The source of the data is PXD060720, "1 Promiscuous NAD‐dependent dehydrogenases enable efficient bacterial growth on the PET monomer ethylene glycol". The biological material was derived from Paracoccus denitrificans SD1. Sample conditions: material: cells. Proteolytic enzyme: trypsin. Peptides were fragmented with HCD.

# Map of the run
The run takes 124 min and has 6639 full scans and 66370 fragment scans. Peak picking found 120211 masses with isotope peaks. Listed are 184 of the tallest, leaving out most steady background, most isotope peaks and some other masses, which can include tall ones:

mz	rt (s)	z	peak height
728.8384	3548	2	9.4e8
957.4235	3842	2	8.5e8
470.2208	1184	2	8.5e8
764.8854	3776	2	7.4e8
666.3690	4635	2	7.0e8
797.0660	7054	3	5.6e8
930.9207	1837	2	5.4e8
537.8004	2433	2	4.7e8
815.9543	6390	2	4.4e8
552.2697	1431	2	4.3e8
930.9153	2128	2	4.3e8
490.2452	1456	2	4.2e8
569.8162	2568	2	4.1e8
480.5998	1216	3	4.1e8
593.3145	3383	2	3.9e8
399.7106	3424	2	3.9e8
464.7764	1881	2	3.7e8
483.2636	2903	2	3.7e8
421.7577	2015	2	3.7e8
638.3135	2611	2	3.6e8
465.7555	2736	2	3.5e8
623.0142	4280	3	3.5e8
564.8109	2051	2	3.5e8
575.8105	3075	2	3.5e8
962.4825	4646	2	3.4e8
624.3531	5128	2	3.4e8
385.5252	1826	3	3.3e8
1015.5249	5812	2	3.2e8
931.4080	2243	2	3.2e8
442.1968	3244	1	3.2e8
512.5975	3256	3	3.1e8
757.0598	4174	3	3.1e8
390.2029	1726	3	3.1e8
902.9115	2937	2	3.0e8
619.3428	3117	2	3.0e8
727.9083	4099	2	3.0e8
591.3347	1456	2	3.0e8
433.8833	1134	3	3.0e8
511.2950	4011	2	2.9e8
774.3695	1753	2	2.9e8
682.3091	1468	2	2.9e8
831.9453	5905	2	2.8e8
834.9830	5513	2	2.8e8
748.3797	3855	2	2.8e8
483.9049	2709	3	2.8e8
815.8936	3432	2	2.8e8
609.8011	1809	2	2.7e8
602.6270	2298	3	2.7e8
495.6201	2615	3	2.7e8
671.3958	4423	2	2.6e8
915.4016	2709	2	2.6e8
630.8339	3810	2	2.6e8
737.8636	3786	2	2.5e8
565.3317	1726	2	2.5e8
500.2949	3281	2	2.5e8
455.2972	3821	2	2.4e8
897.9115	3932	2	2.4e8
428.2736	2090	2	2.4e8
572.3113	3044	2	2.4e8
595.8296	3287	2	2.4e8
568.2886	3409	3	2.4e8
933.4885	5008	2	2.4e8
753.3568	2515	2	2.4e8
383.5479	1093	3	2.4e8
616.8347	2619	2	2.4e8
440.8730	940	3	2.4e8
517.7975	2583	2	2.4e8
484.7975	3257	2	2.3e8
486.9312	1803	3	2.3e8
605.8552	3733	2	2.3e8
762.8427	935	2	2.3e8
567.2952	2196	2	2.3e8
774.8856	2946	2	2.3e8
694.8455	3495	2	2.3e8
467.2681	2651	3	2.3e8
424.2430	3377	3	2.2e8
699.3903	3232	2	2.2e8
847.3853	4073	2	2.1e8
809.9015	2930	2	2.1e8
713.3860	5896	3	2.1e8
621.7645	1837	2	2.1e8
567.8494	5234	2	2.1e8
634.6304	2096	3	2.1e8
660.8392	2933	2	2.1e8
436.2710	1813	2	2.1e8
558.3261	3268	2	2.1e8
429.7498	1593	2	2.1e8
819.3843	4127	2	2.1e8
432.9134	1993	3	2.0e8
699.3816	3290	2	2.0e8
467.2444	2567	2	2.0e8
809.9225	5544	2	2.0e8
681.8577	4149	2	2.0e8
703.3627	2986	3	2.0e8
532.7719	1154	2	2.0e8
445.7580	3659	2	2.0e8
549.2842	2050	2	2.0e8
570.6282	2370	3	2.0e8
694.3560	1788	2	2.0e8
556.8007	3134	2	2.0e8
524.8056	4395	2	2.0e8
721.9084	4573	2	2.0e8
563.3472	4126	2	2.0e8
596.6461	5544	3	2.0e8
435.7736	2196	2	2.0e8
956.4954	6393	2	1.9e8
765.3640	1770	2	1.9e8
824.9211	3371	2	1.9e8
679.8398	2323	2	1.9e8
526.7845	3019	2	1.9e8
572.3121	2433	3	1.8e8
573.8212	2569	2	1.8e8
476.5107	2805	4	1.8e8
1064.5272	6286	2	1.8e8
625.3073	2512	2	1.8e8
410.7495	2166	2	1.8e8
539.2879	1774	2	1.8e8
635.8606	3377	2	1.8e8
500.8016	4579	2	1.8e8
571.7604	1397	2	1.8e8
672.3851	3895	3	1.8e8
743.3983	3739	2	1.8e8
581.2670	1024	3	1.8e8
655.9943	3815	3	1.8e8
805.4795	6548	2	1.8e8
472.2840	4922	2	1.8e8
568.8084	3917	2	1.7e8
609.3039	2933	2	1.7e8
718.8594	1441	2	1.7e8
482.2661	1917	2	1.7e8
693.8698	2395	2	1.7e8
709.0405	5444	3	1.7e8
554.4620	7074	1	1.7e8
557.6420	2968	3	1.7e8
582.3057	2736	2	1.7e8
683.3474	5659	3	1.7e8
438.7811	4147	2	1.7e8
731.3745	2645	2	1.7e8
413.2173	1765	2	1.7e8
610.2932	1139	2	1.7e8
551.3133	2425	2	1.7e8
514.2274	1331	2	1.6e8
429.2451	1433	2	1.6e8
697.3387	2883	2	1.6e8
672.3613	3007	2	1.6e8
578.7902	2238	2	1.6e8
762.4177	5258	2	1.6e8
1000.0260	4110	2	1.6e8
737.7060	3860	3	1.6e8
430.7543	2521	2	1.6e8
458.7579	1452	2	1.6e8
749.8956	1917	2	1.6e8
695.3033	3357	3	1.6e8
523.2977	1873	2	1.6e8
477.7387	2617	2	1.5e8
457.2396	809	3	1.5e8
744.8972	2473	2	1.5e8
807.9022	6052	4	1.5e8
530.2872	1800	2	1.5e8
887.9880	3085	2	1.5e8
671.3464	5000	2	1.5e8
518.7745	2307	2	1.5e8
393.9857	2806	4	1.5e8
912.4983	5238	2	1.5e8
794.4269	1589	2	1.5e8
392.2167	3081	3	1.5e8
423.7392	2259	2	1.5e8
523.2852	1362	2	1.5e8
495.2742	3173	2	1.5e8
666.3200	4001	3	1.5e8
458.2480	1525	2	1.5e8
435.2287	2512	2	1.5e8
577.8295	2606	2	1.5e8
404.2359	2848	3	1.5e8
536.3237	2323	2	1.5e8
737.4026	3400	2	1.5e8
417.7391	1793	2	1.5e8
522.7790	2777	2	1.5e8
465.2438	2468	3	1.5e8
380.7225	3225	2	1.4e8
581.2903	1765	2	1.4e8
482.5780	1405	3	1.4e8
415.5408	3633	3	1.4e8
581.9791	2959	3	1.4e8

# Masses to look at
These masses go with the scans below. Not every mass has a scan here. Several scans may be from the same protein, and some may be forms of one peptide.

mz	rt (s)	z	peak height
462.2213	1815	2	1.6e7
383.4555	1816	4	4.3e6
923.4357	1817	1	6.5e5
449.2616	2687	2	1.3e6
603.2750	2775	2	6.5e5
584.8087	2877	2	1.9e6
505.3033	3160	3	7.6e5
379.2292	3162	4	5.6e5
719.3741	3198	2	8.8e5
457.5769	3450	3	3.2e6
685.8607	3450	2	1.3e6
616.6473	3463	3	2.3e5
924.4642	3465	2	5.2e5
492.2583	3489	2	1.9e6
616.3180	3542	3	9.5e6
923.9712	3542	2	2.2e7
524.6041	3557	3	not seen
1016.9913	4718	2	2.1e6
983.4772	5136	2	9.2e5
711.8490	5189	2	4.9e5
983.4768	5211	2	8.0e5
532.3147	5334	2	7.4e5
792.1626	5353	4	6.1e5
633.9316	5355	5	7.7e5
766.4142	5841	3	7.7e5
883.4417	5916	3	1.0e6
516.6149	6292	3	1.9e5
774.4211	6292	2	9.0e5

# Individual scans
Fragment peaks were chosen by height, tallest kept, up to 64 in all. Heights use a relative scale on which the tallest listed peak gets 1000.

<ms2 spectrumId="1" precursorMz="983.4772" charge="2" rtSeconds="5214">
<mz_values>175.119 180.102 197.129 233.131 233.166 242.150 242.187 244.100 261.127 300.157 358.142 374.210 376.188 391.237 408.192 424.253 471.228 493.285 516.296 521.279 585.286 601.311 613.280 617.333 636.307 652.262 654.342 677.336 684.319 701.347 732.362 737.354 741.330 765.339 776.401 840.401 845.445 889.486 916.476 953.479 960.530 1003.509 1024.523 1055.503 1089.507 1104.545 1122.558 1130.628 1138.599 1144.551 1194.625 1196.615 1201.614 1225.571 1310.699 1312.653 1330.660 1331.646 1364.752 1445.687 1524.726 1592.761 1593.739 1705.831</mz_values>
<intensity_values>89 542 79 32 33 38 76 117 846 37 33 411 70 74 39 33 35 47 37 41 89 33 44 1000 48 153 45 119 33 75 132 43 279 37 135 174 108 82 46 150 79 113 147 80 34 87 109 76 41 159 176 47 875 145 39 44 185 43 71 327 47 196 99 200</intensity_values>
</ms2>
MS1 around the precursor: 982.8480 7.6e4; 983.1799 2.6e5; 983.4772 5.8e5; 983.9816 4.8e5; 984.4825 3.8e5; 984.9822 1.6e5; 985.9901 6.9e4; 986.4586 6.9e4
Proposed peptides:
  IM(+15.99)LFDEPTSALDPEMIK: confident, 99%
Source protein: L-aspartate ABC transporter ATP-binding protein / L-glutamine ABC transporter ATP-binding protein / L-glutamate ABC transporter ATP-binding protein / L-asparagine ABC transporter ATP-binding protein (Pden_0796, A1B064)
Assignments: 391.237 y3; 617.333 y5; 732.362 y6; 845.445 y7; 916.476 y8; 1003.509 y9; 1104.545 y10; 1201.614 y11; 601.311 y11²⁺; 1330.660 y12; 1445.687 y13; 1592.761 y14; 1705.831 y15; 261.127 b2; 374.210 b3; 521.279 b4; 636.307 b5; 765.339 b6; 242.187 y2-H2O; 1312.653 y12-H2O; 197.129 b2-CH4SO; 701.347 b6-CH4SO; 233.131 a2; 493.285 a4; 737.354 a6; 300.157 internal ALD; 358.142 internal PEM; 376.188 internal LFD; 408.192 internal M(+15.99)LF; 471.228 internal PEMI; 585.286 internal PTSALD

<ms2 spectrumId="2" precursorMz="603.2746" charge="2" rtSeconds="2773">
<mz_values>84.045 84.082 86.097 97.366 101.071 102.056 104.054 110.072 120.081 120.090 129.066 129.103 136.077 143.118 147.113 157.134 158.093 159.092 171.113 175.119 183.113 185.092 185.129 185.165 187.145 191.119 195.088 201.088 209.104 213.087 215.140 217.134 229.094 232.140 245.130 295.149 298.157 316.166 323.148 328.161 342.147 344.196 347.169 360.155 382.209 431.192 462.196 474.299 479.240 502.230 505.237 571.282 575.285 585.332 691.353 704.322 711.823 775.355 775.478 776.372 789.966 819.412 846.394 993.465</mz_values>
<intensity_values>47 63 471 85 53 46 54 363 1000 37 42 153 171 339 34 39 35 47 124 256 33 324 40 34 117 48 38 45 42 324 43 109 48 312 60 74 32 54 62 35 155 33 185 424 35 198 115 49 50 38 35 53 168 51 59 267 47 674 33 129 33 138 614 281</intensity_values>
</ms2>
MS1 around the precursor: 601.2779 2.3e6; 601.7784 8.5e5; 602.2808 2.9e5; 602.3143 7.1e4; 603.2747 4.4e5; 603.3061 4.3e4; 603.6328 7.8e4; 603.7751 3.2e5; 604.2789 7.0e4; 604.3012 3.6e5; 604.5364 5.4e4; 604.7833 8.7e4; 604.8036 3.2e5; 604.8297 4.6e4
Proposed peptides:
  DPFAAELDDGR: confident, 99%
Source protein: Probable succinyl-diaminopimelate desuccinylase (Pden_3894, A1B8W6)
Assignments: 175.119 y1; 232.140 y2; 347.169 y3; 462.196 y4; 704.322 y6; 775.355 y7; 846.394 y8; 993.465 y9; 213.087 b2; 360.155 b3; 431.192 b4; 502.230 b5; 158.093 y1-NH3; 342.147 b3-H2O; 185.092 a2; 201.088 internal AE; 217.134 internal PF-CO; 245.130 internal PF; 316.166 internal PFA; 84.045 imm. E-H2O; 86.097 imm. L/I; 102.056 imm. E; 120.081 imm. F

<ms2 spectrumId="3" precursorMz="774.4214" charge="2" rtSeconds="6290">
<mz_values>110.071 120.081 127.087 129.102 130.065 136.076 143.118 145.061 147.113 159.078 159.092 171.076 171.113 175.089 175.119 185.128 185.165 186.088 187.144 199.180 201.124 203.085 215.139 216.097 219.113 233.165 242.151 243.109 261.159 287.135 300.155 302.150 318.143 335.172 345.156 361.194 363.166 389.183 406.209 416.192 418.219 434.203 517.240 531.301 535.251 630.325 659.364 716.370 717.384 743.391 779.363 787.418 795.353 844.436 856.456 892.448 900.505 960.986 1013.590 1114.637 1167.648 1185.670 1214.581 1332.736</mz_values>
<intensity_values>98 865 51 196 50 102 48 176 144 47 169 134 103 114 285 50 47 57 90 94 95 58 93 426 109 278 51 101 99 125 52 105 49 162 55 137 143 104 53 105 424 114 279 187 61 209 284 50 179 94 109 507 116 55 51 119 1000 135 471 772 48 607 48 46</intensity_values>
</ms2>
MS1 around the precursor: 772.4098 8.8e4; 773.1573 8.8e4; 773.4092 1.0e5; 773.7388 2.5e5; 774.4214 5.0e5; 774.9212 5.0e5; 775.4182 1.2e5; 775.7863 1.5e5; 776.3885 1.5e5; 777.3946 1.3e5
Proposed peptides:
  SGAFATILQQIGWR: confident, 99%
Source protein: Rhodanese domain protein (Pden_0523, A1AZE1)
Assignments: 175.119 y1; 361.194 y2; 418.219 y3; 531.301 y4; 659.364 y5; 787.418 y6; 900.505 y7; 1013.590 y8; 1114.637 y9; 1185.670 y10; 1332.736 y11; 145.061 b2; 216.097 b3; 363.166 b4; 434.203 b5; 535.251 b6; 345.156 b4-H2O; 416.192 b5-H2O; 517.240 b6-H2O; 630.325 b7-H2O; 335.172 a4; 406.209 a5; 143.118 internal IG-CO; 171.113 internal IG; 187.144 internal TI-CO; 215.139 internal TI; 219.113 internal AF; 242.151 internal LQ; 120.081 imm. F; 159.092 imm. W

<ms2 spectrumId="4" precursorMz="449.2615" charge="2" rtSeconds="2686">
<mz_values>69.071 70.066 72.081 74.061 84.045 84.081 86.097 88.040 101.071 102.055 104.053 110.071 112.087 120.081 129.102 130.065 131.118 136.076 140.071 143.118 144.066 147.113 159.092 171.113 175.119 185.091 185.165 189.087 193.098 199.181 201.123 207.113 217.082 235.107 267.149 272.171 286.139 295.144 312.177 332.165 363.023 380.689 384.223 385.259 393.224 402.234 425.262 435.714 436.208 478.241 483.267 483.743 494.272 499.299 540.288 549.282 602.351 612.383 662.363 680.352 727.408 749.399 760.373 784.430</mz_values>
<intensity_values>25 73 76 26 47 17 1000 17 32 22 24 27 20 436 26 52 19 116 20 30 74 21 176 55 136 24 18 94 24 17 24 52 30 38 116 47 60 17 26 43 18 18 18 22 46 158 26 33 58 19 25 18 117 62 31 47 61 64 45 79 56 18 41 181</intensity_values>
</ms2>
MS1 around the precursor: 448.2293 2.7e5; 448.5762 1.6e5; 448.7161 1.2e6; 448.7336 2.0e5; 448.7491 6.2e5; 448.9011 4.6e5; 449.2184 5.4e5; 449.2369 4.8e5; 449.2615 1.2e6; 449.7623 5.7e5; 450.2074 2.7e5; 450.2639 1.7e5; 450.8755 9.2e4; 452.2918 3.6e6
Proposed peptides:
  IGDLNLPR: confident, 99%
Source protein: Rhodanese domain protein (Pden_0523, A1AZE1)
Assignments: 175.119 y1; 272.171 y2; 385.259 y3; 499.299 y4; 612.383 y5; 727.408 y6; 784.430 y7; 171.113 b2; 286.139 b3; 143.118 a2; 70.066 imm. P; 86.097 imm. L/I; 88.040 imm. D; 112.087 imm. R-NH3

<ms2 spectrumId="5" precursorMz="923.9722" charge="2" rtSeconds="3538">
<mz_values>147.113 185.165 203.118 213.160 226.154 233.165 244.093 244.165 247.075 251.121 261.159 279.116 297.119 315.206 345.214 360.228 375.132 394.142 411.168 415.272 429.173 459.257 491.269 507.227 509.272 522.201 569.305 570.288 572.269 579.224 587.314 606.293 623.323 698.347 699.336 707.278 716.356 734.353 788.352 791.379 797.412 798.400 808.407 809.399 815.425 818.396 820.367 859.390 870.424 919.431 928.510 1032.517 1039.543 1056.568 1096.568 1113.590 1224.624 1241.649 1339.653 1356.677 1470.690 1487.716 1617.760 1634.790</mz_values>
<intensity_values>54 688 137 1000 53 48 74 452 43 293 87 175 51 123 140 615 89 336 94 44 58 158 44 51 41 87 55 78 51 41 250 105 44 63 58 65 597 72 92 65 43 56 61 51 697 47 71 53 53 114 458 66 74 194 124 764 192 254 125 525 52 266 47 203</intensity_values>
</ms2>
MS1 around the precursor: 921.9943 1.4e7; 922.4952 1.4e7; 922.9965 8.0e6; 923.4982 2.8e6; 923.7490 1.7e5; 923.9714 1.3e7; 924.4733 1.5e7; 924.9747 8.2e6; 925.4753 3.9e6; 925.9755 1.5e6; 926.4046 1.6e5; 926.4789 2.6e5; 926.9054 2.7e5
Proposed peptides:
  VIFMDQGQIVEQNTPK: confident, 99%
Source protein: L-aspartate ABC transporter ATP-binding protein / L-glutamine ABC transporter ATP-binding protein / L-glutamate ABC transporter ATP-binding protein / L-asparagine ABC transporter ATP-binding protein (Pden_0796, A1B064)
Assignments: 147.113 y1; 244.165 y2; 345.214 y3; 459.257 y4; 587.314 y5; 716.356 y6; 815.425 y7; 928.510 y8; 1056.568 y9; 1113.590 y10; 1241.649 y11; 1356.677 y12; 1487.716 y13; 1634.790 y14; 213.160 b2; 360.228 b3; 491.269 b4; 606.293 b5; 734.353 b6; 791.379 b7; 919.431 b8; 1032.517 b9; 226.154 y2-H2O; 569.305 y5-H2O; 570.288 y5-NH3; 698.347 y6-H2O; 699.336 y6-NH3; 797.412 y7-H2O; 798.400 y7-NH3; 1039.543 y9-NH3; 1096.568 y10-NH3; 1224.624 y11-NH3; 1339.653 y12-NH3; 1470.690 y13-NH3; 1617.760 y14-NH3; 185.165 a2; 233.165 internal IF-CO; 244.093 internal DQ; 247.075 internal MD; 251.121 internal FM-CO; 261.159 internal IF; 279.116 internal FM; 375.132 internal MDQ; 394.142 internal FMD; 429.173 internal DQGQ; 507.227 internal IFMD; 522.201 internal FMDQ

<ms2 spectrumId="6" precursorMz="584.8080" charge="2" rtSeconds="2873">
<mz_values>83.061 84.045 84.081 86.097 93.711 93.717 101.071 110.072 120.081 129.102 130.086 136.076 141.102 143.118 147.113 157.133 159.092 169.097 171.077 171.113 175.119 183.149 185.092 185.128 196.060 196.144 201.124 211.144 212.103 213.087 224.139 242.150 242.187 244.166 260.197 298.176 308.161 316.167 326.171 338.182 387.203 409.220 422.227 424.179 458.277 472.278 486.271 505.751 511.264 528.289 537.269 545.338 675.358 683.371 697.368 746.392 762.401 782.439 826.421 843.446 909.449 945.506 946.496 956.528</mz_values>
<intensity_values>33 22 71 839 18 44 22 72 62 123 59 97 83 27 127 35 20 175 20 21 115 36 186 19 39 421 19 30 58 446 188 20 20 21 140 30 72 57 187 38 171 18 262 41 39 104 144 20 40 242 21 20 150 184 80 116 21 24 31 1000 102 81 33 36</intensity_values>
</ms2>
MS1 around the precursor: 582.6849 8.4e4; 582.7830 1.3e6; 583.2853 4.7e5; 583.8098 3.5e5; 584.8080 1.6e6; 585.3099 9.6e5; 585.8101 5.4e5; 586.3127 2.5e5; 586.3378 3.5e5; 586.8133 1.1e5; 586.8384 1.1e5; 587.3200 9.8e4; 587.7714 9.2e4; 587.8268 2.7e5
Proposed peptides:
  DPLPAFPQQR: confident, 99%
Source protein: Gamma-glutamylputrescine oxidase (Pden_1398, A1B1V5)
Assignments: 175.119 y1; 528.289 y4; 675.358 y5; 338.182 y5²⁺; 746.392 y6; 843.446 y7; 422.227 y7²⁺; 956.528 y8; 213.087 b2; 326.171 b3; 511.264 y4-NH3; 826.421 y7-NH3; 308.161 b3-H2O; 185.092 a2; 298.176 a3; 141.102 internal PA-CO; 169.097 internal PA; 183.149 internal PL-CO; 211.144 internal PL; 316.167 internal PAF; 84.045 imm. Q-NH3; 86.097 imm. L/I; 101.071 imm. Q; 120.081 imm. F

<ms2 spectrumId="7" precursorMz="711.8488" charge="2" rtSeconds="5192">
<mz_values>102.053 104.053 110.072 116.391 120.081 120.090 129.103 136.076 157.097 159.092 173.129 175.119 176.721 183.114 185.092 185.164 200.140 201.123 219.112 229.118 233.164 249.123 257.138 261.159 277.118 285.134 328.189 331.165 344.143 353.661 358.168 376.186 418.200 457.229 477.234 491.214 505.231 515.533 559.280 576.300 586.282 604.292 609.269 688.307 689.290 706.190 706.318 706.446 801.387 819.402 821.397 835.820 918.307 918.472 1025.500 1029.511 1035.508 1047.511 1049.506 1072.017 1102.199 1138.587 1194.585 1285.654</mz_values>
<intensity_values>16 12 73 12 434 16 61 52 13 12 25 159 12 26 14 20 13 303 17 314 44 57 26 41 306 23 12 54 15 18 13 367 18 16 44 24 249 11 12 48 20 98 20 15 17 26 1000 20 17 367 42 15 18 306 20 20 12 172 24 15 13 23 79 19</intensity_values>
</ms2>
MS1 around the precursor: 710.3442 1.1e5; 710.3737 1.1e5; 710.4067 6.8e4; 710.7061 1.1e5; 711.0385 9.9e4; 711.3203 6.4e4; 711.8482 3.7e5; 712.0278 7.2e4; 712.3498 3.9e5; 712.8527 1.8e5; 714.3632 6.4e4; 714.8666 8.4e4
Proposed peptides:
  DLFEVIPSMTDR: confident, 99%
Source protein: Probable succinyl-diaminopimelate desuccinylase (Pden_3894, A1B8W6)
Assignments: 175.119 y1; 609.269 y5; 706.318 y6; 353.661 y6²⁺; 819.402 y7; 918.472 y8; 1047.511 y9; 1194.585 y10; 229.118 b2; 376.186 b3; 505.231 b4; 604.292 b5; 688.307 y6-H2O; 689.290 y6-NH3; 801.387 y7-H2O; 1029.511 y9-H2O; 586.282 b5-H2O; 201.123 a2; 477.234 a4; 576.300 a5; 157.097 internal PS-CO; 185.092 internal PS; 233.164 internal LF-CO; 249.123 internal FE-CO; 261.159 internal LF; 277.118 internal FE; 104.053 imm. M; 120.081 imm. F

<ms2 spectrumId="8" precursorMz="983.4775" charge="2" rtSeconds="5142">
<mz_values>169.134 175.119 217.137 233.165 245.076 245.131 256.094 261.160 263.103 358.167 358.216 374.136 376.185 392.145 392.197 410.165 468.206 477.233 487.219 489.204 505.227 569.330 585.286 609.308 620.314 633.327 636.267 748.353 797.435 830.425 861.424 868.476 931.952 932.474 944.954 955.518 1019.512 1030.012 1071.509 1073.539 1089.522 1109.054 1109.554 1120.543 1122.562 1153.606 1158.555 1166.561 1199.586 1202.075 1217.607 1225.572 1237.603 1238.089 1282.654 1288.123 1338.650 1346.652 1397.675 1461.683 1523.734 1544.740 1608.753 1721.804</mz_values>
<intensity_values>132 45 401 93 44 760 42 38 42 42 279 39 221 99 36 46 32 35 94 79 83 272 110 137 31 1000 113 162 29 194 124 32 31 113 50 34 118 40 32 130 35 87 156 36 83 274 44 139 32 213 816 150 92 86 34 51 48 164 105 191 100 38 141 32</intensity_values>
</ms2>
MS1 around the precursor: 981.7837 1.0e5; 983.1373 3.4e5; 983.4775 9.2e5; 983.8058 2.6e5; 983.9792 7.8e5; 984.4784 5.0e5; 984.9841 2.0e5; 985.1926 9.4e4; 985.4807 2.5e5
Proposed peptides:
  IMLFDEPTSALDPEM(+15.99)IK: confident, 99%
Source protein: L-aspartate ABC transporter ATP-binding protein / L-glutamine ABC transporter ATP-binding protein / L-glutamate ABC transporter ATP-binding protein / L-asparagine ABC transporter ATP-binding protein (Pden_0796, A1B064)
Assignments: 633.327 y5; 748.353 y6; 932.474 y8; 1019.512 y9; 1120.543 y10; 1217.607 y11; 609.308 y11²⁺; 1346.652 y12; 1461.683 y13; 1608.753 y14; 245.131 b2; 358.216 b3; 620.314 b5; 569.330 y5-CH4SO; 797.435 y7-CH4SO; 868.476 y8-CH4SO; 1153.606 y11-CH4SO; 1199.586 y11-H2O; 1282.654 y12-CH4SO; 1397.675 y13-CH4SO; 1544.740 y14-CH4SO; 217.137 a2; 233.165 internal LF-CO; 245.076 internal DE; 261.160 internal LF; 263.103 internal FD; 374.136 internal PEM(+15.99); 376.185 internal LFD; 392.145 internal FDE; 392.197 internal MLF; 487.219 internal PEM(+15.99)I; 505.227 internal LFDE; 585.286 internal PTSALD

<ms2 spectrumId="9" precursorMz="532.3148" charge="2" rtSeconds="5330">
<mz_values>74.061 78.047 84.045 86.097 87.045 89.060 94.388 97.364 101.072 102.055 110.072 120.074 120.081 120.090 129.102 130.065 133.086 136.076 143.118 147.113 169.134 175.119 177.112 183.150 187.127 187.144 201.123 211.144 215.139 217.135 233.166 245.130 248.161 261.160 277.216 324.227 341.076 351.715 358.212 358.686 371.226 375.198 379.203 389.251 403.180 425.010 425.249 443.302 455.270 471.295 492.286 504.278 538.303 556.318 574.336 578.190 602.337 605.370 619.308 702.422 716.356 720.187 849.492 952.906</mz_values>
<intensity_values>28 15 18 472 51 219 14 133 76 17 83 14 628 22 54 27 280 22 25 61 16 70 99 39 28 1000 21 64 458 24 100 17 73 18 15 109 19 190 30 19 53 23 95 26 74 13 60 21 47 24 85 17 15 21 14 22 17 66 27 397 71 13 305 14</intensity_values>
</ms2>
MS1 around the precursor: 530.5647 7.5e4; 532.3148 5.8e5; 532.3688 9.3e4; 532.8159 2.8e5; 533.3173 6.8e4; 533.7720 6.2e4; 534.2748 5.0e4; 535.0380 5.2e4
Proposed peptides:
  TLFPLLMTK: confident, 99%
Source protein: Probable succinyl-diaminopimelate desuccinylase (Pden_3894, A1B8W6)
Assignments: 147.113 y1; 248.161 y2; 379.203 y3; 492.286 y4; 605.370 y5; 702.422 y6; 351.715 y6²⁺; 849.492 y7; 425.249 y7²⁺; 215.139 b2; 129.102 y1-H2O; 74.061 a1; 187.144 a2; 183.150 internal PL-CO; 211.144 internal PL; 217.135 internal FP-CO; 233.166 internal LF-CO; 245.130 internal FP; 261.160 internal LF; 324.227 internal PLL; 358.212 internal LFP; 455.270 internal PLLM; 471.295 internal LFPL; 556.318 internal PLLMT; 86.097 imm. L/I; 120.081 imm. F

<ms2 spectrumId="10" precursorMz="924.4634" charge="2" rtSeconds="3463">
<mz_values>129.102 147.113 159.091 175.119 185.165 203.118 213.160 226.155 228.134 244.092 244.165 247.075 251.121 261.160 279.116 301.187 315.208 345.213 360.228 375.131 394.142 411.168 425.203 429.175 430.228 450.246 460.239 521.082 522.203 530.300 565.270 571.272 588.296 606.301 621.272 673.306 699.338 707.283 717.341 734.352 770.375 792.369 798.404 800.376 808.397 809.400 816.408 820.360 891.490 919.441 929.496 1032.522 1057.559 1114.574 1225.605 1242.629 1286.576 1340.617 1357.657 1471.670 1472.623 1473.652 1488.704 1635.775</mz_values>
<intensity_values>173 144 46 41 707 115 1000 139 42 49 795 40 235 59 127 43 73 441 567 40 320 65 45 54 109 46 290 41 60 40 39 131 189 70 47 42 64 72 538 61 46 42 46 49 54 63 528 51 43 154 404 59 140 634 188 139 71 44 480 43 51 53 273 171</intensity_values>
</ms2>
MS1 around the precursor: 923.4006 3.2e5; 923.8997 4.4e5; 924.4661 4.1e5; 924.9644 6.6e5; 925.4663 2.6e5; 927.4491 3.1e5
Compared with scan 5, the neutral mass is about 0.98 Da heavier. Shared peaks include scan 5's b3, b5, b6, b8, b9, y1, y2 and y3. Shifted by that mass: scan 5's y4 to 460.239, y5 to 588.296, y6 to 717.341, y7 to 816.408, y8 to 929.496.
Proposed peptides:
  VIFMDQGQIVEQN(+0.98)TPK: confident, 99%
Source protein: L-aspartate ABC transporter ATP-binding protein / L-glutamine ABC transporter ATP-binding protein / L-glutamate ABC transporter ATP-binding protein / L-asparagine ABC transporter ATP-binding protein (Pden_0796, A1B064)
Assignments: 147.113 y1; 244.165 y2; 345.213 y3; 460.239 y4; 588.296 y5; 717.341 y6; 816.408 y7; 929.496 y8; 1057.559 y9; 1114.574 y10; 1242.629 y11; 1357.657 y12; 1488.704 y13; 1635.775 y14; 213.160 b2; 360.228 b3; 606.301 b5; 734.352 b6; 919.441 b8; 1032.522 b9; 129.102 y1-H2O; 226.155 y2-H2O; 571.272 y5-NH3; 699.338 y6-H2O; 798.404 y7-H2O; 1225.605 y11-NH3; 1340.617 y12-NH3; 1471.670 y13-NH3; 185.165 a2; 244.092 internal DQ; 247.075 internal MD; 251.121 internal FM-CO; 261.160 internal IF; 279.116 internal FM; 375.131 internal MDQ; 394.142 internal FMD; 429.175 internal DQGQ; 522.203 internal FMDQ

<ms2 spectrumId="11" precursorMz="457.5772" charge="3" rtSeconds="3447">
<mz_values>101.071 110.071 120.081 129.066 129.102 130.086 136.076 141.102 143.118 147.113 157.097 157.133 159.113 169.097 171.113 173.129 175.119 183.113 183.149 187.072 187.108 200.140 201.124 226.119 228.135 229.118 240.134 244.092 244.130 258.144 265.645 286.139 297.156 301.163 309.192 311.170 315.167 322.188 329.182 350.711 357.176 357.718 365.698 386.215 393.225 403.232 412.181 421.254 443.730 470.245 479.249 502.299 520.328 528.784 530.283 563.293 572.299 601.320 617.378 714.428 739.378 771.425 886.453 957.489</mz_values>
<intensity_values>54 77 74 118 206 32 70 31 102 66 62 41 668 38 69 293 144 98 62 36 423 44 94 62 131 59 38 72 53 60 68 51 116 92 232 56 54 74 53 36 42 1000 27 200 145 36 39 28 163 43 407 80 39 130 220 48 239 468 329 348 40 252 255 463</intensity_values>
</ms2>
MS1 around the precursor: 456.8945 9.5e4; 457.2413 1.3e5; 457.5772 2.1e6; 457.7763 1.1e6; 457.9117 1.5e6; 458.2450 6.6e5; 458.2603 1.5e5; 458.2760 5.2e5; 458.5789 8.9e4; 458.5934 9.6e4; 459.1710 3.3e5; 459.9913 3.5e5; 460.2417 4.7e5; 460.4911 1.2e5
Proposed peptides:
  AGVSVADGIAHAFR: confident, 99%
Source protein: Gamma-glutamylputrescine oxidase (Pden_1398, A1B1V5)
Assignments: 175.119 y1; 322.188 y2; 393.225 y3; 530.283 y4; 265.645 y4²⁺; 601.320 y5; 301.163 y5²⁺; 771.425 y7; 386.215 y7²⁺; 886.453 y8; 443.730 y8²⁺; 957.489 y9; 479.249 y9²⁺; 528.784 y10²⁺; 572.299 y11²⁺; 129.066 b2; 228.135 b3; 315.167 b4; 470.245 y9-H2O²⁺; 563.293 y11-H2O²⁺; 297.156 b4-H2O; 101.071 a2; 200.140 a3; 129.102 internal GV-CO; 143.118 internal VA-CO; 157.097 internal GV; 159.113 internal VS-CO; 169.097 internal VS-H2O; 171.113 internal VA; 187.072 internal AD; 187.108 internal VS; 226.119 internal GVS-H2O; 240.134 internal SVA-H2O; 244.092 internal ADG; 244.130 internal GVS; 258.144 internal SVA; 286.139 internal VAD; 357.176 internal ADGI; 110.071 imm. H; 120.081 imm. F
Further peaks fit a co-eluting peptide: SLPPVVFR, 2+, precursor 457.78. Ions: 201.124 b2; 421.254 y3; 520.328 y4; 617.378 y5; 714.428 y6

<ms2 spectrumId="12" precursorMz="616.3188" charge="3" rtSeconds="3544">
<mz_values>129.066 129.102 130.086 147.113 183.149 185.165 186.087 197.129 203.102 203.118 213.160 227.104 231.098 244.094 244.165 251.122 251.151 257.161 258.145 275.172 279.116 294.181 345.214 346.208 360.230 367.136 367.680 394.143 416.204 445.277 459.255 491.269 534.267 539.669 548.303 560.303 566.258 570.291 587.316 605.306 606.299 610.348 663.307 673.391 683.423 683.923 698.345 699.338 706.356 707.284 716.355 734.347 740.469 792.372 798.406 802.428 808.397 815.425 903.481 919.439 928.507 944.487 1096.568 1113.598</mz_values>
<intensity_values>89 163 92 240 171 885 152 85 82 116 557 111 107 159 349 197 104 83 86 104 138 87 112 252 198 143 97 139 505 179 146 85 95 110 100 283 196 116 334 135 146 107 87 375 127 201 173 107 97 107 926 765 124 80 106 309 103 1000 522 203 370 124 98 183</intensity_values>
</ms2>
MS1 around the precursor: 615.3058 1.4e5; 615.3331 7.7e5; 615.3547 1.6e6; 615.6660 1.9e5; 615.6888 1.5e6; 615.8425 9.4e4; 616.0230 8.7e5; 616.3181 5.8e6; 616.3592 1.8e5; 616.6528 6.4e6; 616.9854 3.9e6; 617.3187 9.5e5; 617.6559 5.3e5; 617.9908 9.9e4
The same neutral mass as scan 5, in a different charge state and at about the same time. Shared peaks include scan 5's y2, y3, y4, y5, y6, y7, y8 and y10.
Proposed peptides:
  VIFMDQGQIVEQNTPK: confident, 99%
Source protein: L-aspartate ABC transporter ATP-binding protein / L-glutamine ABC transporter ATP-binding protein / L-glutamate ABC transporter ATP-binding protein / L-asparagine ABC transporter ATP-binding protein (Pden_0796, A1B064)
Assignments: 147.113 y1; 244.165 y2; 345.214 y3; 459.255 y4; 587.316 y5; 716.355 y6; 815.425 y7; 928.507 y8; 1113.598 y10; 213.160 b2; 360.230 b3; 491.269 b4; 606.299 b5; 734.347 b6; 919.439 b8; 129.102 y1-H2O; 130.086 y1-NH3; 570.291 y5-NH3; 698.345 y6-H2O; 699.338 y6-NH3; 798.406 y7-NH3; 1096.568 y10-NH3; 548.303 y10-H2O²⁺; 185.165 a2; 706.356 a6; 186.087 internal QG; 244.094 internal DQ; 251.122 internal FM-CO; 279.116 internal FM; 394.143 internal FMD

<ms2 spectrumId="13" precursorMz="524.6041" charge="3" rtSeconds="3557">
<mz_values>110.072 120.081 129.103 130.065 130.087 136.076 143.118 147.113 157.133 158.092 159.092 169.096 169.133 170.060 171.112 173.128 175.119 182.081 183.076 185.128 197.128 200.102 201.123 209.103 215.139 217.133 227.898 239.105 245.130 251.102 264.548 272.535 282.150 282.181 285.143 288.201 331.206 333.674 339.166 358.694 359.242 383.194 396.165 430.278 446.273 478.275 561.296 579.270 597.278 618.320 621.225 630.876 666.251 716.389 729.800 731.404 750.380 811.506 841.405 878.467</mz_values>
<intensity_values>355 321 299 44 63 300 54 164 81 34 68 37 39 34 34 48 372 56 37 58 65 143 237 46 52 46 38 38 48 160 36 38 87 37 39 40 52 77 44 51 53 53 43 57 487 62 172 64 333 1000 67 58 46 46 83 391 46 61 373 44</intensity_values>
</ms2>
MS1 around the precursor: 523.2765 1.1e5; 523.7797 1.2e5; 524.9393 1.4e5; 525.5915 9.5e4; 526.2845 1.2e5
Proposed peptides:
  IAHGSMPFLGDSAIR: confident, 99%
Source protein: Probable succinyl-diaminopimelate desuccinylase (Pden_3894, A1B8W6)
Assignments: 175.119 y1; 288.201 y2; 359.242 y3; 446.273 y4; 561.296 y5; 618.320 y6; 731.404 y7; 878.467 y8; 185.128 b2; 597.278 b6; 841.405 b8; 158.092 y1-NH3; 579.270 b6-H2O; 157.133 a2; 143.118 internal LG-CO; 171.112 internal LG; 209.103 internal AH; 217.133 internal PF-CO; 245.130 internal PF; 110.072 imm. H; 120.081 imm. F

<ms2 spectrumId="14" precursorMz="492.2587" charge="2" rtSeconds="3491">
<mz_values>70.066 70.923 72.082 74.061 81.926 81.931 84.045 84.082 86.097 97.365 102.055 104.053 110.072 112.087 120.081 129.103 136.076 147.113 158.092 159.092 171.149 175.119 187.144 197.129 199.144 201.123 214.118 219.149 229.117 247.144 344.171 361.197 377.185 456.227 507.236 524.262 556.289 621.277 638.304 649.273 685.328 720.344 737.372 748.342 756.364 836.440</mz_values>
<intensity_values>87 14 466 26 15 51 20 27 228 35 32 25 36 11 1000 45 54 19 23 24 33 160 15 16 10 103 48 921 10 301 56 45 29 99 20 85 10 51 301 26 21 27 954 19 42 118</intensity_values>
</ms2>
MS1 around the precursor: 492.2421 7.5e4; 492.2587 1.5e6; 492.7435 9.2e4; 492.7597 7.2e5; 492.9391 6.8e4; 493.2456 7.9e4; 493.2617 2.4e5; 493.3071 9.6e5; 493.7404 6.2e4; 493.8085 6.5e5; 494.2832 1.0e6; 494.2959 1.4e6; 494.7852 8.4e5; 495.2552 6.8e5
Proposed peptides:
  FVVNYWR: confident, 99%
Source protein: Gamma-glutamylputrescine oxidase (Pden_1398, A1B1V5)
Assignments: 175.119 y1; 361.197 y2; 524.262 y3; 638.304 y4; 737.372 y5; 836.440 y6; 247.144 b2; 158.092 y1-NH3; 344.171 y2-NH3; 507.236 y3-NH3; 621.277 y4-NH3; 720.344 y5-NH3; 219.149 a2; 171.149 internal VV-CO; 199.144 internal VV; 214.118 internal VN; 377.185 internal VNY; 72.082 imm. V; 112.087 imm. R-NH3; 120.081 imm. F; 136.076 imm. Y; 159.092 imm. W

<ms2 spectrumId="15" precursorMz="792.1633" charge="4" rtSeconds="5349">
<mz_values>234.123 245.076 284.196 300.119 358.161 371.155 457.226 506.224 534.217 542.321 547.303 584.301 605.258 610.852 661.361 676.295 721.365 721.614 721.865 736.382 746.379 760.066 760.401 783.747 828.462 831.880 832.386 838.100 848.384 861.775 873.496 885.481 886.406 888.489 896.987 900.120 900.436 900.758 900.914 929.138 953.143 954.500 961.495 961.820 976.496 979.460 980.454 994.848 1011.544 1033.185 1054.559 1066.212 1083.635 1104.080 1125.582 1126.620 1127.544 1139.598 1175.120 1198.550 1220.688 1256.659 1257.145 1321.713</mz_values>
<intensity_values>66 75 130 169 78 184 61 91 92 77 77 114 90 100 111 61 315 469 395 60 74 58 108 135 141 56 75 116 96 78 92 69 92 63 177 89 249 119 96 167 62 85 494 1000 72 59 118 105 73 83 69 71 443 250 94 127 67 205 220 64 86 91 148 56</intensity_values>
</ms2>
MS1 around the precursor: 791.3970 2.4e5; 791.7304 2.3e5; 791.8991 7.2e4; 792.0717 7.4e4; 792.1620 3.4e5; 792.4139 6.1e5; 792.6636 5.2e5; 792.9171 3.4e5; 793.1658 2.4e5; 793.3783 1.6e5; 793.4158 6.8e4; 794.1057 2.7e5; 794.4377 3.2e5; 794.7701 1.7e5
Proposed peptides:
  ALVPSDAYAAGELDHGAGHLHPLNLVIGMAR: confident, 99%
Source protein: Gamma-glutamylputrescine oxidase (Pden_1398, A1B1V5)
Assignments: 547.303 y5; 873.496 y8; 1083.635 y10; 542.321 y10²⁺; 1220.688 y11; 610.852 y11²⁺; 828.462 y16²⁺; 896.987 y17²⁺; 954.500 y18²⁺; 1104.080 y21²⁺; 736.382 y21³⁺; 1139.598 y22²⁺; 760.066 y22³⁺; 1175.120 y23²⁺; 783.747 y23³⁺; 1256.659 y24²⁺; 838.100 y24³⁺; 861.775 y25³⁺; 900.120 y26³⁺; 929.138 y27³⁺; 961.495 y28³⁺; 721.365 y28⁴⁺; 284.196 b3; 888.489 y17-NH3²⁺; 1127.544 b12-H2O; 300.119 internal PSD; 358.161 internal ELD; 371.155 internal PSDA; 534.217 internal PSDAY; 605.258 internal PSDAYA; 721.614 y28⁴⁺ 13C; 721.865 y28⁴⁺ 13C2; 760.401 y22³⁺ 13C

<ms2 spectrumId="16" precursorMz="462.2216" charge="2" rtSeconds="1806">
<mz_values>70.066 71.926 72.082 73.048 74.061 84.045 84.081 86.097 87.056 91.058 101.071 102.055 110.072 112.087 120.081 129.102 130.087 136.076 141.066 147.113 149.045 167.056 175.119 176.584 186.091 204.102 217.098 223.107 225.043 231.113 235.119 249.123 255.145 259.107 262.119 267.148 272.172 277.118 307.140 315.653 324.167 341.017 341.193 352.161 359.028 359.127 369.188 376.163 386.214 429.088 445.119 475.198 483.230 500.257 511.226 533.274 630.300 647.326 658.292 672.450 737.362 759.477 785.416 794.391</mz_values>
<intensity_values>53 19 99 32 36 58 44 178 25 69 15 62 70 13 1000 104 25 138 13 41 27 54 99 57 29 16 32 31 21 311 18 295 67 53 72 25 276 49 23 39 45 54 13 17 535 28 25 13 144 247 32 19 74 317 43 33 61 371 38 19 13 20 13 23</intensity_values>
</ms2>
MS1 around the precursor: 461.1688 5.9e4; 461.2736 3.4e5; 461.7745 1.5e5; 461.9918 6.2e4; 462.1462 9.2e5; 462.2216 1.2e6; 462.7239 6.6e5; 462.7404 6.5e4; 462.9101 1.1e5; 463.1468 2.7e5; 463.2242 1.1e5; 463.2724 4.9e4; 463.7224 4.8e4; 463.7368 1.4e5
Proposed peptides:
  EFFNNPR: confident, 99%
Source protein: L-aspartate ABC transporter ATP-binding protein / L-glutamine ABC transporter ATP-binding protein / L-glutamate ABC transporter ATP-binding protein / L-asparagine ABC transporter ATP-binding protein (Pden_0796, A1B064)
Assignments: 175.119 y1; 272.172 y2; 386.214 y3; 500.257 y4; 647.326 y5; 324.167 y5²⁺; 794.391 y6; 277.118 b2; 255.145 y2-NH3; 369.188 y3-NH3; 483.230 y4-NH3; 630.300 y5-NH3; 315.653 y5-NH3²⁺; 259.107 b2-H2O; 102.055 a1; 249.123 a2; 262.119 internal FN; 376.163 internal FNN; 70.066 imm. P; 84.045 imm. E-H2O; 87.056 imm. N; 112.087 imm. R-NH3; 120.081 imm. F

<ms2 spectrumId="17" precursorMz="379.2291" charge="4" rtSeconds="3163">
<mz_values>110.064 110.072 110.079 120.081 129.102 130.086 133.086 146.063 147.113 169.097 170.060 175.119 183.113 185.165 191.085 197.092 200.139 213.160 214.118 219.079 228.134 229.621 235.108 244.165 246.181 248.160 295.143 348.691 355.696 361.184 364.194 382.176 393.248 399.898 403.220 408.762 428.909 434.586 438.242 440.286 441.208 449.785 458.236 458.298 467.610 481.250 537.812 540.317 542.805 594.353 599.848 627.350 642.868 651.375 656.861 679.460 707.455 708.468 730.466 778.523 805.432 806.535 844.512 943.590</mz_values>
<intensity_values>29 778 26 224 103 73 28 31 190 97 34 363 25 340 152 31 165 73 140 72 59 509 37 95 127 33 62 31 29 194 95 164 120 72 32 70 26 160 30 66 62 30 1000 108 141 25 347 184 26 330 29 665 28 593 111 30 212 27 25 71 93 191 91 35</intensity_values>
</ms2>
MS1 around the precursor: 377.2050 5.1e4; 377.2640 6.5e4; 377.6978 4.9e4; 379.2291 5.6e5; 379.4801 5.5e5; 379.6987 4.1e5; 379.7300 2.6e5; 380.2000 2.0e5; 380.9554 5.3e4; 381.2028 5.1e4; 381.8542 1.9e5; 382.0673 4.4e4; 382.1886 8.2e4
Proposed peptides:
  IVNLLRPLHPADR: confident, 99%
Source protein: Rhodanese domain protein (Pden_0523, A1AZE1)
Assignments: 175.119 y1; 361.184 y3; 458.236 y4; 229.621 y4²⁺; 805.432 y7; 403.220 y7²⁺; 537.812 y9²⁺; 594.353 y10²⁺; 651.375 y11²⁺; 434.586 y11³⁺; 467.610 y12³⁺; 213.160 b2; 440.286 b4; 441.208 y4-NH3; 642.868 y11-NH3²⁺; 185.165 a2; 169.097 internal PA; 200.139 internal NL-CO; 214.118 internal VN; 228.134 internal NL; 110.072 imm. H

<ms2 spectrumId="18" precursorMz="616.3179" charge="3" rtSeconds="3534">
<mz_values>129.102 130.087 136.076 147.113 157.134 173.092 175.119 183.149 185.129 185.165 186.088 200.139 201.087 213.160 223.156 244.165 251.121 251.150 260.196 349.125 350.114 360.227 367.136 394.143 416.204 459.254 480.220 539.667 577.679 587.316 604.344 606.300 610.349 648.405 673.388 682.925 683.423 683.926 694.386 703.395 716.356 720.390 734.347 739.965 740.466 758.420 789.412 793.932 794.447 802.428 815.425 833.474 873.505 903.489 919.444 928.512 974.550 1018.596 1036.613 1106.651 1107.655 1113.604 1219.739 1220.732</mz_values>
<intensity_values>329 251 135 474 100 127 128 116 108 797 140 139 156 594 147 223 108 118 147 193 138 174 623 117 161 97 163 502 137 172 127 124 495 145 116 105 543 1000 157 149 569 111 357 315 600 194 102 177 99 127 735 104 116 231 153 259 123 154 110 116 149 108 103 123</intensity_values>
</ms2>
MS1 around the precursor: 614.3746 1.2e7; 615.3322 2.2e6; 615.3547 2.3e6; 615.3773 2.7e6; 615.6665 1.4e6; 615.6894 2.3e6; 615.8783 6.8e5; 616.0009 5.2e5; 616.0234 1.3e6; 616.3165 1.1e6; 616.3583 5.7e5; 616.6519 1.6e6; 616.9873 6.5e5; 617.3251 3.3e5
Same neutral mass as scan 5, at another charge and at about the same time. Recurring here: scan 5's y1, y2, y4, y5, y6, y7, y8 and y10.
Proposed peptides:
  VIFMDQGQIVEQNTPK: confident, 99%
Source protein: L-aspartate ABC transporter ATP-binding protein / L-glutamine ABC transporter ATP-binding protein / L-glutamate ABC transporter ATP-binding protein / L-asparagine ABC transporter ATP-binding protein (Pden_0796, A1B064)
Assignments: 147.113 y1; 244.165 y2; 459.254 y4; 587.316 y5; 716.356 y6; 815.425 y7; 928.512 y8; 1113.604 y10; 213.160 b2; 360.227 b3; 606.300 b5; 734.347 b6; 919.444 b8; 129.102 y1-H2O; 130.087 y1-NH3; 185.165 a2; 394.143 internal FMD

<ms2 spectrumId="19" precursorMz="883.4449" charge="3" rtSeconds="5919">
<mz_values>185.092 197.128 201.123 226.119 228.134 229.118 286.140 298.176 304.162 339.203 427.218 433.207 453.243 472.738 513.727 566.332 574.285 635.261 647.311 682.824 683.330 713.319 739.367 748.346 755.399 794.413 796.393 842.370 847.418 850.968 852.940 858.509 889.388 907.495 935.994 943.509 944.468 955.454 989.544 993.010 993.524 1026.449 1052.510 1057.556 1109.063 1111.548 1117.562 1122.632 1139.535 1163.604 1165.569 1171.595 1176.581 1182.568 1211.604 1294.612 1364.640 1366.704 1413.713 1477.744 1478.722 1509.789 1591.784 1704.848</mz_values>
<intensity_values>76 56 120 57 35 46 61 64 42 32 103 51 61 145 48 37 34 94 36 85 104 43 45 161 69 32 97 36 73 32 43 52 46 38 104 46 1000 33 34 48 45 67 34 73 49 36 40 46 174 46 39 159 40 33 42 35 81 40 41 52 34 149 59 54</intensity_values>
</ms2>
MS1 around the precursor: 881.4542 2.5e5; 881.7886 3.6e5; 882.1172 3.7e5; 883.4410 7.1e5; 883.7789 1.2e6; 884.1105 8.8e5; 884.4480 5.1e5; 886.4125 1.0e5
Proposed peptides:
  SPLEFAEDHLPGAINLPVLSDEER: confident, 99%
Source protein: Rhodanese domain protein (Pden_0523, A1AZE1)
Assignments: 304.162 y2; 433.207 y3; 635.261 y5; 748.346 y6; 847.418 y7; 944.468 y8; 472.738 y8²⁺; 1057.556 y9; 1171.595 y10; 1509.789 y14; 755.399 y14²⁺; 1111.548 y20²⁺; 185.092 b2; 298.176 b3; 427.218 b4; 574.285 b5; 889.388 b8; 1026.449 b9; 513.727 b9²⁺; 1139.535 b10; 647.311 b12²⁺; 1364.640 b13; 682.824 b13²⁺; 1477.744 b14; 739.367 b14²⁺; 1591.784 b15; 796.393 b15²⁺; 1704.848 b16; 852.940 b16²⁺; 197.128 internal PV; 201.123 internal LS; 226.119 internal PGA; 228.134 internal IN; 339.203 internal LPGA; 453.243 internal PGAIN; 566.332 internal PGAINL; 683.330 b13²⁺ 13C

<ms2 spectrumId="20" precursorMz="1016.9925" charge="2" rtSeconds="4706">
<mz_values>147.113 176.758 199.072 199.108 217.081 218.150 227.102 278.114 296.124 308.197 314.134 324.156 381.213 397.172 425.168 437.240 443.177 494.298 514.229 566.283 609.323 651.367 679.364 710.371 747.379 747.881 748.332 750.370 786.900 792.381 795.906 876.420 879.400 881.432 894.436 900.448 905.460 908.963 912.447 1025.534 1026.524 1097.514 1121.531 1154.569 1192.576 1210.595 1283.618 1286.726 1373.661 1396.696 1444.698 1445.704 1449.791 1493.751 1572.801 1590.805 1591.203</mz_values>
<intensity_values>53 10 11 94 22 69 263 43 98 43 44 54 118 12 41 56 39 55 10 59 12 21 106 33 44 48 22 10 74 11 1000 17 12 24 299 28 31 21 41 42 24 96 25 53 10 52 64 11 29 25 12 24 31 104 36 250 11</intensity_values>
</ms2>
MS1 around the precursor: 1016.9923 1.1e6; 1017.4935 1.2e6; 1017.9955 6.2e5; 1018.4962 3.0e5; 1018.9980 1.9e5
Proposed peptides: unassigned

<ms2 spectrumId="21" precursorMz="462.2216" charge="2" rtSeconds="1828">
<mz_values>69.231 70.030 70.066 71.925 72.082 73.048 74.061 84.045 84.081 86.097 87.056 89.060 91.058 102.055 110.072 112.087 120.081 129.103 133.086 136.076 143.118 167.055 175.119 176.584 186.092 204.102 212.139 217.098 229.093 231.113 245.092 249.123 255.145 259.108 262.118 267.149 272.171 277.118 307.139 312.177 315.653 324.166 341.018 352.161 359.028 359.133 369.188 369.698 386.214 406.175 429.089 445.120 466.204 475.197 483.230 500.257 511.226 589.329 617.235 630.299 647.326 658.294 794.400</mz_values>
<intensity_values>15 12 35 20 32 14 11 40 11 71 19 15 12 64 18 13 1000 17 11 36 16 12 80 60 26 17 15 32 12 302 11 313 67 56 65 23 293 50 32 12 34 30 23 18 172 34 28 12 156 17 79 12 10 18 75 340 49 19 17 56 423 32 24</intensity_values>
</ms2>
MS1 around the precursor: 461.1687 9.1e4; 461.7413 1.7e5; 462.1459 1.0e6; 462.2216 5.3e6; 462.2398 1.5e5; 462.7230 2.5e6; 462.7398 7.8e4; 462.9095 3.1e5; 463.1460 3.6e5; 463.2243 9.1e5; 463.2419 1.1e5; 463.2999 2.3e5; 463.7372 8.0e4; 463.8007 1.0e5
Same precursor as scan 16 and at about the same time. Recurring here: scan 16's b2, y1, y2, y3, y4, y5, y5²⁺ and y6.
Proposed peptides:
  EFFNNPR: confident, 99%
Source protein: L-aspartate ABC transporter ATP-binding protein / L-glutamine ABC transporter ATP-binding protein / L-glutamate ABC transporter ATP-binding protein / L-asparagine ABC transporter ATP-binding protein (Pden_0796, A1B064)
Assignments: 175.119 y1; 272.171 y2; 386.214 y3; 500.257 y4; 647.326 y5; 324.166 y5²⁺; 794.400 y6; 277.118 b2; 255.145 y2-NH3; 369.188 y3-NH3; 483.230 y4-NH3; 630.299 y5-NH3; 315.653 y5-NH3²⁺; 259.108 b2-H2O; 406.175 b3-H2O; 102.055 a1; 249.123 a2; 229.093 internal NN; 262.118 internal FN; 70.066 imm. P; 84.045 imm. E-H2O; 87.056 imm. N; 112.087 imm. R-NH3; 120.081 imm. F

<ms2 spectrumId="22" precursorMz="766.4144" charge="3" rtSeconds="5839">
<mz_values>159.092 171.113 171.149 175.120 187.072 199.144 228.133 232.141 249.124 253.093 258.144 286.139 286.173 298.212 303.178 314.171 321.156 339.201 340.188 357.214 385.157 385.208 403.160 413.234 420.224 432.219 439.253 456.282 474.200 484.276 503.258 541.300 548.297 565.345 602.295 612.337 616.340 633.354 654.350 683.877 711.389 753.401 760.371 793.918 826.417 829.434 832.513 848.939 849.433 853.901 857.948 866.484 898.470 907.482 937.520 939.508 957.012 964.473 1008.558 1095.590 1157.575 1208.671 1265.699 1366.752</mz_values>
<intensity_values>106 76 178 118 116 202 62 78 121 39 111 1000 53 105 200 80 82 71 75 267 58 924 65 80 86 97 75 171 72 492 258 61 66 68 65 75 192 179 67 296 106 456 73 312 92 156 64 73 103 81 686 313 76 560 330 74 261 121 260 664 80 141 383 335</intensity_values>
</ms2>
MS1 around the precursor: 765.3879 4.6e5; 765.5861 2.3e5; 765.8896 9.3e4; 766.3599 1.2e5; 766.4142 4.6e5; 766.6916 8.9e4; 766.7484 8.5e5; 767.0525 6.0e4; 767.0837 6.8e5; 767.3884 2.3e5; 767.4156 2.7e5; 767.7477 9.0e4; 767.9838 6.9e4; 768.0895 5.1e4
Proposed peptides:
  ADVVVVGAGYTGLSAALHLAEAGR: confident, 99%
Source protein: Gamma-glutamylputrescine oxidase (Pden_1398, A1B1V5)
Assignments: 175.120 y1; 232.141 y2; 303.178 y3; 432.219 y4; 503.258 y5; 616.340 y6; 753.401 y7; 866.484 y8; 937.520 y9; 1008.558 y10; 1095.590 y11; 548.297 y11²⁺; 1208.671 y12; 1265.699 y13; 633.354 y13²⁺; 1366.752 y14; 683.877 y14²⁺; 793.918 y16²⁺; 829.434 y17²⁺; 857.948 y18²⁺; 907.482 y19²⁺; 957.012 y20²⁺; 187.072 b2; 286.139 b3; 385.208 b4; 484.276 b5; 848.939 y18-H2O²⁺; 849.433 y18-NH3²⁺; 898.470 y19-H2O²⁺; 258.144 a3; 357.214 a4; 456.282 a5; 171.113 internal GL; 171.149 internal VV-CO; 199.144 internal VV; 228.133 internal VGA; 298.212 internal VVV; 314.171 internal DVV

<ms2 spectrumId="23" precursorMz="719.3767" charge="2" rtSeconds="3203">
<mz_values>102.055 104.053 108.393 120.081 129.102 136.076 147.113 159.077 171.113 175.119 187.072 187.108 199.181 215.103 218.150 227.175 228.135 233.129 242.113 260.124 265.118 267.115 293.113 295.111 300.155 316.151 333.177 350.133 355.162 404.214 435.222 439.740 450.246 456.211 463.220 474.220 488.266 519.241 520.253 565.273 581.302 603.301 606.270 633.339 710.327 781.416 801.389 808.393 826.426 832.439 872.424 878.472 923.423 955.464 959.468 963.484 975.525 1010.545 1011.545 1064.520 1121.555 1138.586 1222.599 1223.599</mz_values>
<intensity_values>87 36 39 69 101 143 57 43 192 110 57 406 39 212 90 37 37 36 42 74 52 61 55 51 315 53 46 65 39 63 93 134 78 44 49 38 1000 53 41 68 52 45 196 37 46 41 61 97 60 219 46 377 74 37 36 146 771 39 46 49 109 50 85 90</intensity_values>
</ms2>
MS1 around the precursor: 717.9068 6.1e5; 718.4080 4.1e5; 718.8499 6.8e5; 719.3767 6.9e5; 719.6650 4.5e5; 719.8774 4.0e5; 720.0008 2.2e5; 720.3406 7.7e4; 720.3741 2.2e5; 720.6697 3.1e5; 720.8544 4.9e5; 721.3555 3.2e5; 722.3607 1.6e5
Proposed peptides:
  LGEYPPSLYAATR: fairly confident, 90%
Source protein: Gamma-glutamylputrescine oxidase (Pden_1398, A1B1V5)
Assignments: 175.119 y1; 581.302 y5; 781.416 y7; 878.472 y8; 439.740 y8²⁺; 975.525 y9; 488.266 y9²⁺; 1138.586 y10; 171.113 b2; 300.155 b3; 463.220 b4; 1121.555 y10-NH3; 435.222 a4; 159.077 internal GE-CO; 187.072 internal GE; 265.118 internal EY-CO; 293.113 internal EY; 350.133 internal GEY; 102.055 imm. E; 136.076 imm. Y

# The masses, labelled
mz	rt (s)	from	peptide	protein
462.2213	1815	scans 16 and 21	EFFNNPR	L-aspartate ABC transporter ATP-binding protein / L-glutamine ABC transporter ATP-binding protein / L-glutamate ABC transporter ATP-binding protein / L-asparagine ABC transporter ATP-binding protein (A1B064)
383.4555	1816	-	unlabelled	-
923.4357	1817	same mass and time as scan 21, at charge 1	EFFNNPR	L-aspartate ABC transporter ATP-binding protein / L-glutamine ABC transporter ATP-binding protein / L-glutamate ABC transporter ATP-binding protein / L-asparagine ABC transporter ATP-binding protein (A1B064)
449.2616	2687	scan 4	IGDLNLPR	Rhodanese domain protein (A1AZE1)
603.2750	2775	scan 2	DPFAAELDDGR	Probable succinyl-diaminopimelate desuccinylase (A1B8W6)
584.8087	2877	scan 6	DPLPAFPQQR	Gamma-glutamylputrescine oxidase (A1B1V5)
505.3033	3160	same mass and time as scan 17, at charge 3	IVNLLRPLHPADR	Rhodanese domain protein (A1AZE1)
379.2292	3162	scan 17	IVNLLRPLHPADR	Rhodanese domain protein (A1AZE1)
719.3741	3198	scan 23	LGEYPPSLYAATR	Gamma-glutamylputrescine oxidase (A1B1V5)
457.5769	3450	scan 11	AGVSVADGIAHAFR	Gamma-glutamylputrescine oxidase (A1B1V5)
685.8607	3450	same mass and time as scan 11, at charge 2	AGVSVADGIAHAFR	Gamma-glutamylputrescine oxidase (A1B1V5)
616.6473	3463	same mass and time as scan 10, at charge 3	VIFMDQGQIVEQN(+0.98)TPK	L-aspartate ABC transporter ATP-binding protein / L-glutamine ABC transporter ATP-binding protein / L-glutamate ABC transporter ATP-binding protein / L-asparagine ABC transporter ATP-binding protein (A1B064)
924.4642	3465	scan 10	VIFMDQGQIVEQN(+0.98)TPK	L-aspartate ABC transporter ATP-binding protein / L-glutamine ABC transporter ATP-binding protein / L-glutamate ABC transporter ATP-binding protein / L-asparagine ABC transporter ATP-binding protein (A1B064)
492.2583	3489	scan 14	FVVNYWR	Gamma-glutamylputrescine oxidase (A1B1V5)
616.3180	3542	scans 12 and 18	VIFMDQGQIVEQNTPK	L-aspartate ABC transporter ATP-binding protein / L-glutamine ABC transporter ATP-binding protein / L-glutamate ABC transporter ATP-binding protein / L-asparagine ABC transporter ATP-binding protein (A1B064)
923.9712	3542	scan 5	VIFMDQGQIVEQNTPK	L-aspartate ABC transporter ATP-binding protein / L-glutamine ABC transporter ATP-binding protein / L-glutamate ABC transporter ATP-binding protein / L-asparagine ABC transporter ATP-binding protein (A1B064)
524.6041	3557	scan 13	IAHGSMPFLGDSAIR	Probable succinyl-diaminopimelate desuccinylase (A1B8W6)
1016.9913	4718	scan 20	unlabelled	-
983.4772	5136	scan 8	IMLFDEPTSALDPEM(+15.99)IK	L-aspartate ABC transporter ATP-binding protein / L-glutamine ABC transporter ATP-binding protein / L-glutamate ABC transporter ATP-binding protein / L-asparagine ABC transporter ATP-binding protein (A1B064)
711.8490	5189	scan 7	DLFEVIPSMTDR	Probable succinyl-diaminopimelate desuccinylase (A1B8W6)
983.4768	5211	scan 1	IM(+15.99)LFDEPTSALDPEMIK	L-aspartate ABC transporter ATP-binding protein / L-glutamine ABC transporter ATP-binding protein / L-glutamate ABC transporter ATP-binding protein / L-asparagine ABC transporter ATP-binding protein (A1B064)
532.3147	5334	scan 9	TLFPLLMTK	Probable succinyl-diaminopimelate desuccinylase (A1B8W6)
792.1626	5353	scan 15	ALVPSDAYAAGELDHGAGHLHPLNLVIGMAR	Gamma-glutamylputrescine oxidase (A1B1V5)
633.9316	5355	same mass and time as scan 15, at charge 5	ALVPSDAYAAGELDHGAGHLHPLNLVIGMAR	Gamma-glutamylputrescine oxidase (A1B1V5)
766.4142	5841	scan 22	ADVVVVGAGYTGLSAALHLAEAGR	Gamma-glutamylputrescine oxidase (A1B1V5)
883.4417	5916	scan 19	SPLEFAEDHLPGAINLPVLSDEER	Rhodanese domain protein (A1AZE1)
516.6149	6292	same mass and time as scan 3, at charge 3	SGAFATILQQIGWR	Rhodanese domain protein (A1AZE1)
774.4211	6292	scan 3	SGAFATILQQIGWR	Rhodanese domain protein (A1AZE1)

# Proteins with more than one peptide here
- Scans 1, 5, 8, 10, 12, 16, 18 and 21: 3 peptides of L-aspartate ABC transporter ATP-binding protein / L-glutamine ABC transporter ATP-binding protein / L-glutamate ABC transporter ATP-binding protein / L-asparagine ABC transporter ATP-binding protein (Pden_0796, A1B064). These scans cover residues 172-188 and 221-243 of its 257 residues.
- Scans 2, 7, 9 and 13: 4 peptides of Probable succinyl-diaminopimelate desuccinylase (Pden_3894, A1B8W6). These scans cover residues 104-114, 208-222, 234-242 and 327-338 of its 433 residues.
- Scans 3, 4, 17 and 19: 4 peptides of Rhodanese domain protein (Pden_0523, A1AZE1). These scans cover residues 24-47, 102-115, 220-227 and 269-281 of its 365 residues.
- Scans 6, 11, 14, 15, 22 and 23: 6 peptides of Gamma-glutamylputrescine oxidase (Pden_1398, A1B1V5). These scans cover residues 10-32, 37-60, 123-136, 170-200 and 293-299 of its 436 residues.